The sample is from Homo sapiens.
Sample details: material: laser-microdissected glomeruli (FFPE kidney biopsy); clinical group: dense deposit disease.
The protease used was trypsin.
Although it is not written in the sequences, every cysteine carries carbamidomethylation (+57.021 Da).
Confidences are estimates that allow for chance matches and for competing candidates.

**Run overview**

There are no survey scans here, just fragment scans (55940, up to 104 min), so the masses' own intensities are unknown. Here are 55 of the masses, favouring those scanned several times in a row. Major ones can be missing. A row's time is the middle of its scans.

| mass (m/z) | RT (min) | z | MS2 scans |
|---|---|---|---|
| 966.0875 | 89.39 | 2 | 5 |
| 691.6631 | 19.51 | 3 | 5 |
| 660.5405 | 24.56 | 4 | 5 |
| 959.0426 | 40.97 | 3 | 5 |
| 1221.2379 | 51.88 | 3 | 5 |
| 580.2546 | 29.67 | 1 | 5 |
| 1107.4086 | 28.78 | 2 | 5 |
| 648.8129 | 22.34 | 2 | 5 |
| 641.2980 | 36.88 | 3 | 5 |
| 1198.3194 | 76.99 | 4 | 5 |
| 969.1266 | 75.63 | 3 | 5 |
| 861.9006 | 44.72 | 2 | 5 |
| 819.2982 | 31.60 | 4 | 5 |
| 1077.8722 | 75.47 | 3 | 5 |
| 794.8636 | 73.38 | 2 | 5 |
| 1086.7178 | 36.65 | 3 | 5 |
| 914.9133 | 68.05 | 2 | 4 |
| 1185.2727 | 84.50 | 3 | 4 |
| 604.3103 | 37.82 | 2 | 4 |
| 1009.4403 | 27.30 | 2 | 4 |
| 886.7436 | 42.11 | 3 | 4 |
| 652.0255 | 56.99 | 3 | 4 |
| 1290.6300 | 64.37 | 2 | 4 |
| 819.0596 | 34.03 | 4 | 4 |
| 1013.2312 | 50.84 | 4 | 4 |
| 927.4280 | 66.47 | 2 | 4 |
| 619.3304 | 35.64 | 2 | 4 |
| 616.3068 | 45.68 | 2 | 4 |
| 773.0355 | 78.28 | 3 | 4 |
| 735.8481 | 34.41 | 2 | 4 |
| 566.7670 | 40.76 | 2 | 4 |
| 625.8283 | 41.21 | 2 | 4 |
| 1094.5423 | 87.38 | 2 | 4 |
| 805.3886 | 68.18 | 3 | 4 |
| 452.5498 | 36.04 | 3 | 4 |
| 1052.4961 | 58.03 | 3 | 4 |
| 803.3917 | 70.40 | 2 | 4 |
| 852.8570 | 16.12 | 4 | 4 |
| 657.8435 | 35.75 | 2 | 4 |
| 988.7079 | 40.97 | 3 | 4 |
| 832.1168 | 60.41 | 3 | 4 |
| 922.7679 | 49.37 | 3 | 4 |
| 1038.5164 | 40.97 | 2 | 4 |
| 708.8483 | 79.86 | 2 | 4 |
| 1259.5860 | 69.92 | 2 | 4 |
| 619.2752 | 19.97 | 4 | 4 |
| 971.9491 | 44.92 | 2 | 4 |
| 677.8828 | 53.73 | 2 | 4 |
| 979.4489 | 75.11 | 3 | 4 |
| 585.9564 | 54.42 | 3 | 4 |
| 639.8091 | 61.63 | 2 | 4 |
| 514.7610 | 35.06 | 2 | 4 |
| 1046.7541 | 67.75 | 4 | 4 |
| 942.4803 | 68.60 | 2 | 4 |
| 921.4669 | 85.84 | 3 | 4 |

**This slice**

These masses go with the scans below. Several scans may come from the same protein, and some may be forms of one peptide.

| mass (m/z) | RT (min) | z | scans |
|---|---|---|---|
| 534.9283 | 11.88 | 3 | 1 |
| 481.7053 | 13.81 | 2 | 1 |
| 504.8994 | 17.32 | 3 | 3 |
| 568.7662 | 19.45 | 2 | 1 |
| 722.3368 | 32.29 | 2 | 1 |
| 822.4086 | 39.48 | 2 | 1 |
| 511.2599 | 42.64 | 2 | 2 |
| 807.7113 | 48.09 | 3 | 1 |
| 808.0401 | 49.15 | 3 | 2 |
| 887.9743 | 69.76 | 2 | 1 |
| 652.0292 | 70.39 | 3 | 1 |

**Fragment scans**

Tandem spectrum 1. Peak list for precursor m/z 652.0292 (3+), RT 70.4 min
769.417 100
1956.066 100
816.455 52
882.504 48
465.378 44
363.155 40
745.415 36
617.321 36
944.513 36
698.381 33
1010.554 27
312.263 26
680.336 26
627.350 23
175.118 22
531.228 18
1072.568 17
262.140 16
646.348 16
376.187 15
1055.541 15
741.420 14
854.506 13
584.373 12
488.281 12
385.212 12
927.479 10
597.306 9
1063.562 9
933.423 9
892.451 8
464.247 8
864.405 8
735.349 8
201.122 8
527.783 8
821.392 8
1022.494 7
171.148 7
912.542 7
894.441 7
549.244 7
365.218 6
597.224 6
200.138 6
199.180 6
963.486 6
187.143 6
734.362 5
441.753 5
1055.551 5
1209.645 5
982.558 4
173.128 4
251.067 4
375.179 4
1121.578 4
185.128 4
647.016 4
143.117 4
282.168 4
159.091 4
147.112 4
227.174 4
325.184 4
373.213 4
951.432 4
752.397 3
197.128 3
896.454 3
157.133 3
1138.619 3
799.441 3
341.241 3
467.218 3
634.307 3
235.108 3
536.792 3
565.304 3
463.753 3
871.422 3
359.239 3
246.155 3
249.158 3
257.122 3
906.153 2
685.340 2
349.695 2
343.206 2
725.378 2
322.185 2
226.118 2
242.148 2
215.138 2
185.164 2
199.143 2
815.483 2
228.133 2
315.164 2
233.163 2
Leading candidate: RVELEAALQQAKEELAR
Est. probability: 0.99
Protein: Keratin, type II cytoskeletal 4 (KRT4, P19013) (or a close relative), a common contaminant
Ions assigned:
* 769.417 = b7
* 816.455 = y7
* 882.504 = b8
* 745.415 = y6
* 617.321 = y5
* 944.513 = y8
* 698.381 = b6
* 1010.554 = b9
* 627.350 = b5
* 175.118 = y1
* 1072.568 = y9
* 646.348 = precursor-NH3 3+
* 741.420 = a7
* 854.506 = a8
* 488.281 = y4
* 385.212 = b3
* 927.479 = y8-NH3
* 464.247 = y8-NH3 2+
* 527.783 = y9-H2O 2+
* 200.138 = AK internal
* 441.753 = b8 2+
* 1055.551 = y9-NH3
* 1209.645 = b11
* 982.558 = a9
* 1121.578 = b10-NH3
* 185.128 = AL internal
* 373.213 = y6 2+
* 752.397 = b7-NH3
* 157.133 = AL-CO internal
* 1138.619 = b10
* 799.441 = y7-NH3
* 536.792 = y9 2+
* 463.753 = y8-H2O 2+
* 359.239 = y3
* 246.155 = y2
* 257.122 = QQ internal
* 349.695 = b6 2+
* 725.378 = b13-NH3 2+
* 242.148 = LQ internal

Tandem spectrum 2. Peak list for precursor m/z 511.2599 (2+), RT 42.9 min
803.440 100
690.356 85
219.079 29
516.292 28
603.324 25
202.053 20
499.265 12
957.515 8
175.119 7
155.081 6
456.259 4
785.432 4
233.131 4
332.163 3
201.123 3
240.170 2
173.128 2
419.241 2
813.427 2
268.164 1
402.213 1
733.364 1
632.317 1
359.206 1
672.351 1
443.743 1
Leading candidate: AM[Oxidation]ISSPPFR
Est. probability: 0.99
Protein: Complement factor H-related protein 5 (CFHR5, Q9BXR6)
Ions assigned:
* 803.440 = y7
* 690.356 = y6
* 219.079 = b2
* 516.292 = y4
* 603.324 = y5
* 499.265 = y4-NH3
* 175.119 = y1
* 155.081 = b2-CH4SO
* 785.432 = y7-H2O
* 332.163 = b3
* 201.123 = IS internal
* 173.128 = IS-CO internal
* 419.241 = y3
* 268.164 = b3-CH4SO
* 402.213 = y3-NH3
* 672.351 = y6-H2O

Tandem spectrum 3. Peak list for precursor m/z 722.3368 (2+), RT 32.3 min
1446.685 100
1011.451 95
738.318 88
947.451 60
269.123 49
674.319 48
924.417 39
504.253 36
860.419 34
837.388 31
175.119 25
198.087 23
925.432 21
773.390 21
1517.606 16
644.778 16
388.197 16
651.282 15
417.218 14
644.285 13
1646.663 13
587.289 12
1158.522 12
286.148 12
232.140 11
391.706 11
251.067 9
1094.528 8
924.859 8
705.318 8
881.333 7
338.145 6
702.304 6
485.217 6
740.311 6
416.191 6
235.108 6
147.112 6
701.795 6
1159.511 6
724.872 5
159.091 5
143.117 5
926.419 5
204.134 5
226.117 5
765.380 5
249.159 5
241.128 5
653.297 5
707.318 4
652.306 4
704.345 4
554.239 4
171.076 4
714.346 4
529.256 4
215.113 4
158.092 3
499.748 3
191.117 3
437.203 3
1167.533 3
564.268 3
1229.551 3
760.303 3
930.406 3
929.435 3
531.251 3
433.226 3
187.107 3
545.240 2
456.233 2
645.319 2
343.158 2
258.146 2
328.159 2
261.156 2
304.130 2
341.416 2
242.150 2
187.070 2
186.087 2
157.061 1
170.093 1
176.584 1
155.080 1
Leading candidate: R[Deamidated]GAFSSVSM[Oxidation]SGGAGR
Est. probability: 0.90
Protein: Keratin, type II cytoskeletal 4 (KRT4, P19013) (or a close relative), a common contaminant
Ions assigned:
* 1011.451 = y11
* 738.318 = y8
* 947.451 = y11-CH4SO
* 269.123 = b3-NH3
* 674.319 = y8-CH4SO
* 924.417 = y10
* 504.253 = y6
* 860.419 = y10-CH4SO
* 837.388 = y9
* 175.119 = y1
* 198.087 = b2-NH3
* 773.390 = y9-CH4SO
* 388.197 = b8-H2O 2+
* 651.282 = y7
* 417.218 = y5
* 587.289 = y7-CH4SO
* 1158.522 = y12
* 286.148 = b3
* 232.140 = y2
* 416.191 = b4-NH3
* 235.108 = FS internal
* 215.113 = b2
* 158.092 = y1-NH3
* 1229.551 = y13
* 433.226 = b4
* 187.107 = SV internal
* 186.087 = GGA internal

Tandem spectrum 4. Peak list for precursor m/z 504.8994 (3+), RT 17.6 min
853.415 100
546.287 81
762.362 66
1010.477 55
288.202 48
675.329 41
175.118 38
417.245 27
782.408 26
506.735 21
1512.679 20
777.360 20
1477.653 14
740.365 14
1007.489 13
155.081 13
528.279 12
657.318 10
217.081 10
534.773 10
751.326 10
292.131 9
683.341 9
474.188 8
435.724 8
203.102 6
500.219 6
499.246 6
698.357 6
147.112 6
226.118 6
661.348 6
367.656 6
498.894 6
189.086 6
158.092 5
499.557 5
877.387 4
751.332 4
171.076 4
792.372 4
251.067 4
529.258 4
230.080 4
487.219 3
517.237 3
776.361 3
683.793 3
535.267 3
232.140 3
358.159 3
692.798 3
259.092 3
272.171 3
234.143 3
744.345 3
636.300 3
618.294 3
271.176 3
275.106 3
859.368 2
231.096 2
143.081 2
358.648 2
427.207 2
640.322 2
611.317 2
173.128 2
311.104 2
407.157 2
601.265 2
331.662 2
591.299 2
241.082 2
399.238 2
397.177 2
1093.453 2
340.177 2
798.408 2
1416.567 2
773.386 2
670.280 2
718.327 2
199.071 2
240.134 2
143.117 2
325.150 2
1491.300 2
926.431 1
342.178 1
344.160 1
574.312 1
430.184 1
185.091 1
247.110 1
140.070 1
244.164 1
Leading candidate: KM[Dioxidation]KDTDSEEEIR
Est. probability: 0.90
Protein: Calmodulin-1 (CALM1, P0DP23)
Ions assigned:
* 546.287 = y4
* 762.362 = y6
* 288.202 = y2
* 675.329 = y5
* 175.118 = y1
* 417.245 = y3
* 1512.679 = precursor
* 528.279 = y4-H2O
* 657.318 = y5-H2O
* 217.081 = DT internal
* 292.131 = b2
* 367.656 = b6-NH3 2+
* 498.894 = precursor-H2O 3+
* 189.086 = DT-CO internal
* 158.092 = y1-NH3
* 877.387 = y7
* 751.332 = b6
* 529.258 = y4-NH3
* 517.237 = b4-H2O
* 683.793 = y11-H2O 2+
* 692.798 = y11 2+
* 259.092 = EE internal
* 744.345 = y6-H2O
* 636.300 = b5
* 618.294 = b5-H2O
* 271.176 = y2-NH3
* 275.106 = b2-NH3
* 231.096 = EE-CO internal
* 407.157 = M[Dioxidation]KD internal
* 241.082 = EE-H2O internal
* 399.238 = y3-H2O
* 1093.453 = y9
* 199.071 = DT-H2O internal

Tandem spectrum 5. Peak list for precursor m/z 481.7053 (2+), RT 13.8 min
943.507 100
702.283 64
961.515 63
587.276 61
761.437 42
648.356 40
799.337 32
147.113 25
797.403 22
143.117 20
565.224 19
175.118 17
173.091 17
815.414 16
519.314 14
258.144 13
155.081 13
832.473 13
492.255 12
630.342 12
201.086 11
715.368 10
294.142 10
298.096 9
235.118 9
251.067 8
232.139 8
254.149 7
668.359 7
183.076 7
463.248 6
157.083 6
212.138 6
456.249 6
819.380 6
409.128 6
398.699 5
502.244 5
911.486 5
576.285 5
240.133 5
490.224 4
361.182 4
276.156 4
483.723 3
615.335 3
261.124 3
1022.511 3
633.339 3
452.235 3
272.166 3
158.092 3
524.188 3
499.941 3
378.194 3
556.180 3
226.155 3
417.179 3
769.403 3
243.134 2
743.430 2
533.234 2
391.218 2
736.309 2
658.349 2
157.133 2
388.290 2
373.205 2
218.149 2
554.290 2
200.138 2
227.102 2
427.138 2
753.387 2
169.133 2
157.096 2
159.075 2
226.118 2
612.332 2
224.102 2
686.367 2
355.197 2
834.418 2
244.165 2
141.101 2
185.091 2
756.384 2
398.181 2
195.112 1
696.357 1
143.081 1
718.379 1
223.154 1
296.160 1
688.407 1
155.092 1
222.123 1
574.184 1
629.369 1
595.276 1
Leading candidate: YPHCEEK
Est. probability: 0.95
Protein: C-X-C motif chemokine 14 (CXCL14, O95715)
Ions assigned:
* 702.283 = y5
* 799.337 = y6
* 147.113 = y1
* 565.224 = y4
* 258.144 = y2-H2O
* 276.156 = y2
* 261.124 = b2
* 398.181 = b3

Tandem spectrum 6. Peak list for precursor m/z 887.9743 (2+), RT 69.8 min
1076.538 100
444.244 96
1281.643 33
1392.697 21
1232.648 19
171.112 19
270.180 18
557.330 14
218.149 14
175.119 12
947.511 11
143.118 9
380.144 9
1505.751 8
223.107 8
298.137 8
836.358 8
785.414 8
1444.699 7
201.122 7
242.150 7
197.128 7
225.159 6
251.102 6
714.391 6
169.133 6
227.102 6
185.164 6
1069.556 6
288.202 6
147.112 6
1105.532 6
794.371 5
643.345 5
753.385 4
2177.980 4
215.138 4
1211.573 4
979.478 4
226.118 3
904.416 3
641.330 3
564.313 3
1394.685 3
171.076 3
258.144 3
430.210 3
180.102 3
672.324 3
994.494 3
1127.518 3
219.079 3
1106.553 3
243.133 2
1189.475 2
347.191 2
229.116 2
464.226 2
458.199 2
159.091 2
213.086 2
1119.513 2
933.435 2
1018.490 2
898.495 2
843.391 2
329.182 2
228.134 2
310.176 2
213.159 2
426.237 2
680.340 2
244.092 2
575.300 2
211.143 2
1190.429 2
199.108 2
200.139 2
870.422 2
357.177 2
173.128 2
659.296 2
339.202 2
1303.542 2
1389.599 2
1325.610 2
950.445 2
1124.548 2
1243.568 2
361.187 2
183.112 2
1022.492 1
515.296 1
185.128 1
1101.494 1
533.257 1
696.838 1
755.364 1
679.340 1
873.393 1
Leading candidate: VAVLCK[Formyl]ENYLLPEAK
Est. probability: 0.90
Protein: Complement factor H-related protein 5 (CFHR5, Q9BXR6)
Ions assigned:
* 444.244 = y4
* 1232.648 = y10
* 171.112 = b2
* 270.180 = b3
* 557.330 = y5
* 218.149 = y2
* 947.511 = y8
* 143.118 = a2
* 1505.751 = y12
* 298.137 = PEA internal
* 201.122 = y2-NH3
* 147.112 = y1
* 1105.532 = b9
* 753.385 = y12 2+
* 430.210 = LCK[Formyl] internal
* 347.191 = y3
* 329.182 = y3-H2O
* 426.237 = y4-H2O
* 200.139 = y2-H2O
* 696.838 = y11 2+

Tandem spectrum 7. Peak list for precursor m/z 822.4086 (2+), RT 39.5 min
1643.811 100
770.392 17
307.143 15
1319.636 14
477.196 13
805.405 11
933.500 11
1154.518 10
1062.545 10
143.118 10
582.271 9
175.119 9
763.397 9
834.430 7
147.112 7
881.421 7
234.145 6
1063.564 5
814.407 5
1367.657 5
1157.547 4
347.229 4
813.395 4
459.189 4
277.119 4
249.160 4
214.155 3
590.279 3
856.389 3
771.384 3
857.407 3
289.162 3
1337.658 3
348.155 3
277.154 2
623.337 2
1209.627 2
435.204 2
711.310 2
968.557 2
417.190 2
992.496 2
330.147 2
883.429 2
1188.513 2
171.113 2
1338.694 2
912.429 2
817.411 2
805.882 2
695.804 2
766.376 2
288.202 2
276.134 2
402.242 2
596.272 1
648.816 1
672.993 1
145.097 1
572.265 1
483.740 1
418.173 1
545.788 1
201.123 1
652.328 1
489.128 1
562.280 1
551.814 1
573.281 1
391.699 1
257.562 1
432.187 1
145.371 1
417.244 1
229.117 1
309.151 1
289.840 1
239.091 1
Leading candidate: LYAK[Methyl]TGDAVEFQCK
Est. probability: 0.90
Protein: Complement factor H-related protein 5 (CFHR5, Q9BXR6)
Ions assigned:
* 1643.811 = precursor
* 307.143 = y2
* 933.500 = b9
* 1154.518 = y10
* 1062.545 = b10
* 582.271 = y4
* 763.397 = b7
* 834.430 = b8
* 147.112 = y1
* 881.421 = y7
* 1367.657 = y12
* 813.395 = precursor-H2O 2+
* 249.160 = a2
* 1337.658 = b12
* 277.154 = b2
* 1209.627 = b11
* 435.204 = y3
* 711.310 = y5
* 417.190 = y3-H2O
* 817.411 = b8-NH3
* 648.816 = y11 2+
* 418.173 = y3-NH3

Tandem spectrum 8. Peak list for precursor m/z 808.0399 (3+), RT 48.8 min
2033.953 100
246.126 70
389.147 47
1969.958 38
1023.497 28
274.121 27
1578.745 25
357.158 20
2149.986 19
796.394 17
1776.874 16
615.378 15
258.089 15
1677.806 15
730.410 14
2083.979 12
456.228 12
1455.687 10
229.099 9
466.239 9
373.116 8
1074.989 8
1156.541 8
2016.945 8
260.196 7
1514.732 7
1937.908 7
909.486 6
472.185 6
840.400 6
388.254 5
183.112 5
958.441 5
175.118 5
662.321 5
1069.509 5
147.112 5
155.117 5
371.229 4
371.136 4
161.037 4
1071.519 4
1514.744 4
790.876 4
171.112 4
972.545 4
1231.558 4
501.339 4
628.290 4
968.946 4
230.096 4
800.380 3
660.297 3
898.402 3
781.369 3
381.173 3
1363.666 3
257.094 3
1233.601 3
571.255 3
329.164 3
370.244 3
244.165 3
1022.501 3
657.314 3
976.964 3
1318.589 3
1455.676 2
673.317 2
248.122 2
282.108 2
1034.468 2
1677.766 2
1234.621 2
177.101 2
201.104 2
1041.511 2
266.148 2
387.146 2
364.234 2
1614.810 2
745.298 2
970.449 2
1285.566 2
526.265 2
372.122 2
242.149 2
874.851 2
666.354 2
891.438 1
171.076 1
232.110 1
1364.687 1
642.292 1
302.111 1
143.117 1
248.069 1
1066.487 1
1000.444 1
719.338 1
Leading candidate: CLDPCVVSEENM[Oxidation]NKN[Deamidated]NIQLK
Est. probability: 0.95
Protein: Complement factor H-related protein 5 (CFHR5, Q9BXR6)
Ions assigned:
* 2033.953 = y17
* 246.126 = a2
* 389.147 = b3
* 1969.958 = y17-CH4SO
* 274.121 = b2
* 1578.745 = y13
* 357.158 = PCV internal
* 1776.874 = y15
* 615.378 = y5
* 258.089 = PC internal
* 1677.806 = y14
* 730.410 = y6
* 456.228 = PCVV internal
* 373.116 = DPC internal
* 1074.989 = y18 2+
* 2016.945 = y17-NH3
* 260.196 = y2
* 1514.732 = y13-CH4SO
* 472.185 = DPCV internal
* 388.254 = y3
* 147.112 = y1
* 371.229 = y3-NH3
* 371.136 = b3-H2O
* 972.545 = y8
* 501.339 = y4
* 968.946 = y16 2+
* 230.096 = PC-CO internal
* 370.244 = y3-H2O
* 673.317 = y11-NH3 2+
* 745.298 = b6
* 242.149 = IQ internal
* 1066.487 = y18-NH3 2+

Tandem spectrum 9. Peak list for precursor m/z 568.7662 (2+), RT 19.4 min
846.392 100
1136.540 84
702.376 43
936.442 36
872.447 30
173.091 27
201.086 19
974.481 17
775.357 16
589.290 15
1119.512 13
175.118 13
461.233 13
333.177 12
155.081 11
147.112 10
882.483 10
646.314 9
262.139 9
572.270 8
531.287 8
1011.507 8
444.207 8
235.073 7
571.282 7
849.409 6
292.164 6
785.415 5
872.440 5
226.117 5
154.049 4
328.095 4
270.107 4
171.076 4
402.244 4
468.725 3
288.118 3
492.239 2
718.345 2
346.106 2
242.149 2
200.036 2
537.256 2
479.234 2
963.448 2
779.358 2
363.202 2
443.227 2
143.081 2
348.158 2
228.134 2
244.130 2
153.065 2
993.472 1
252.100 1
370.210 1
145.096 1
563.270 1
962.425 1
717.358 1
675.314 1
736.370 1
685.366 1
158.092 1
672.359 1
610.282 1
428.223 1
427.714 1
Leading candidate: AESM[Oxidation]LQQADK
Est. probability: 0.99
Protein: Plastin-3 (PLS3, P13797)
Ions assigned:
* 702.376 = y6
* 936.442 = y8
* 173.091 = a2
* 201.086 = b2
* 589.290 = y5
* 461.233 = y4
* 333.177 = y3
* 147.112 = y1
* 262.139 = y2
* 572.270 = y5-NH3
* 444.207 = y4-NH3
* 571.282 = y5-H2O
* 849.409 = y7
* 785.415 = y7-CH4SO
* 872.440 = y8-CH4SO
* 270.107 = b3-H2O
* 468.725 = y8 2+
* 288.118 = b3
* 443.227 = y4-H2O
* 348.158 = SM[Oxidation]L internal
* 244.130 = y2-H2O
* 370.210 = LQQ internal
Probably mixed in: YKAEDEVQR (2+, m/z 569.28): y1 175.118, b2 292.164, b3 363.202, y3 402.244, b4 492.239, y4 531.287, y5 646.314, y6 775.357, y7 846.392, y8 974.481

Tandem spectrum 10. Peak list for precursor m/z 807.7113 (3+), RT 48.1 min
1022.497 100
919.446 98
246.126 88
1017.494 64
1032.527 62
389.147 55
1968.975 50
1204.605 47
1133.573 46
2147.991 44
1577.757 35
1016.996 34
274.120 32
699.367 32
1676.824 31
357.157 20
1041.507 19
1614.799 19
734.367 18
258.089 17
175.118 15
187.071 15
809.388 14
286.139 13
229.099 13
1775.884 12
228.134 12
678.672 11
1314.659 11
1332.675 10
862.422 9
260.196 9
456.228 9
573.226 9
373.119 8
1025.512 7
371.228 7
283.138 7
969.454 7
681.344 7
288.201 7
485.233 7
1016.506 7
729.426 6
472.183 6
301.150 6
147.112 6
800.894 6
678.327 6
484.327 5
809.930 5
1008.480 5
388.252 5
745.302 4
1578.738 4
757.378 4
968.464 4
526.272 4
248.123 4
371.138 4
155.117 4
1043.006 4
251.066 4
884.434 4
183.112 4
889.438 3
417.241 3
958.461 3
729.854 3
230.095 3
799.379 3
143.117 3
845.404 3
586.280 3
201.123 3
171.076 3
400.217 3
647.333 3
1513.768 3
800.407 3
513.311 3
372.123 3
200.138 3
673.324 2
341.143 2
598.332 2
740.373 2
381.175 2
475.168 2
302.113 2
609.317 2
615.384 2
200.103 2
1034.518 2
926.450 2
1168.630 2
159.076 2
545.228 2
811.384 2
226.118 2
Relative to scan 8, the neutral mass is about 0.99 Da lighter. Shared peaks include scan 8's b2, b3, b6, y1, y2, y3 and y5. Shifted by that mass, divided by the ion's charge: that scan's y6 to 729.426, y13 to 1577.757, y14 to 1676.824, y15 to 1775.884, y16 2+ to 968.464.
Leading candidate: CLDPCVVSEENM[Oxidation]NKNNIQLK
Est. probability: 0.99
Protein: Complement factor H-related protein 5 (CFHR5, Q9BXR6)
Ions assigned:
* 246.126 = a2
* 1017.494 = y17 2+ isotope
* 389.147 = b3
* 1968.975 = y17-CH4SO
* 2147.991 = y18
* 1577.757 = y13
* 1016.996 = y17 2+
* 274.120 = b2
* 1676.824 = y14
* 357.157 = PCV internal
* 1775.884 = y15
* 260.196 = y2
* 456.228 = PCVV internal
* 373.119 = DPC internal
* 371.228 = y3-NH3
* 681.344 = y11 2+
* 729.426 = y6
* 472.183 = DPCV internal
* 147.112 = y1
* 678.327 = y17 3+
* 1008.480 = y17-NH3 2+
* 388.252 = y3
* 745.302 = b6
* 968.464 = y16 2+
* 371.138 = b3-H2O
* 615.384 = y5

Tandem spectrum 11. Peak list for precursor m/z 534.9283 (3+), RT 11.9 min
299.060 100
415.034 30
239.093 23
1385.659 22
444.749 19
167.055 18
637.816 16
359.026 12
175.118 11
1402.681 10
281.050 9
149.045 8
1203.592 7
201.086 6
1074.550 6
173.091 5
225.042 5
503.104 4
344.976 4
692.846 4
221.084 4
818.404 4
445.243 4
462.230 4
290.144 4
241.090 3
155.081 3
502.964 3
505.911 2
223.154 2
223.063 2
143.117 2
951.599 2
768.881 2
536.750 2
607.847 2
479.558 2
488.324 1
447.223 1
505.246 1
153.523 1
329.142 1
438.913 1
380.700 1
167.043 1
Leading candidate: AEQAEADKK[Methyl]QAEDR
Est. probability: 0.65
Other contenders: AEQAEADKKQAE[Methyl]DR (confidence 0.15); AEQAEADK[Methyl]KQAEDR (confidence 0.05)
Protein: Tropomyosin beta chain (TPM2, P07951)
Ions assigned (top candidate):
* 1385.659 = y12-NH3
* 444.749 = y7 2+
* 637.816 = y11 2+
* 175.118 = y1
* 1402.681 = y12
* 1203.592 = y10
* 201.086 = b2
* 1074.550 = y9
* 173.091 = a2
* 692.846 = y12-H2O 2+
* 290.144 = y2
* 329.142 = b3
* 380.700 = y6 2+

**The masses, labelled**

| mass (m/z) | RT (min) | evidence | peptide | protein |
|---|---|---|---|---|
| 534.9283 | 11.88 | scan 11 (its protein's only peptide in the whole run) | AEQAEADKK[Methyl]QAEDR (site uncertain) | TPM2 (rests on one peptide) |
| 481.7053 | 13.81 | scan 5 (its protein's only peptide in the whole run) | YPHCEEK | CXCL14 (rests on one peptide) |
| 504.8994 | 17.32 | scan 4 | KM[Dioxidation]KDTDSEEEIR | CALM1 |
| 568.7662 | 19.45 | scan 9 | AESM[Oxidation]LQQADK | PLS3 |
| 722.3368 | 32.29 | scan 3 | R[Deamidated]GAFSSVSM[Oxidation]SGGAGR | KRT4 (or a close relative), a contaminant |
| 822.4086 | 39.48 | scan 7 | LYAK[Methyl]TGDAVEFQCK | CFHR5 |
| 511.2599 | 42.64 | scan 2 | AM[Oxidation]ISSPPFR | CFHR5 |
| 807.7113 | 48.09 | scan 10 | CLDPCVVSEENM[Oxidation]NKNNIQLK | CFHR5 |
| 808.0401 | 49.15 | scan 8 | CLDPCVVSEENM[Oxidation]NKN[Deamidated]NIQLK | CFHR5 |
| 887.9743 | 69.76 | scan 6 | VAVLCK[Formyl]ENYLLPEAK | CFHR5 |
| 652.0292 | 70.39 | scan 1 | RVELEAALQQAKEELAR | KRT4 (or a close relative), a contaminant |

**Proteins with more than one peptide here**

- Scans 1 and 3: 2 peptides of Keratin, type II cytoskeletal 4 (KRT4, P19013), a common contaminant. These scans cover residues 27-41 and 401-417 of its 520 residues.
- Scans 2, 6, 7, 8 and 10: 4 peptides of Complement factor H-related protein 5 (CFHR5, Q9BXR6). These scans cover residues 413-427, 503-522, 529-542 and 547-555 of its 569 residues.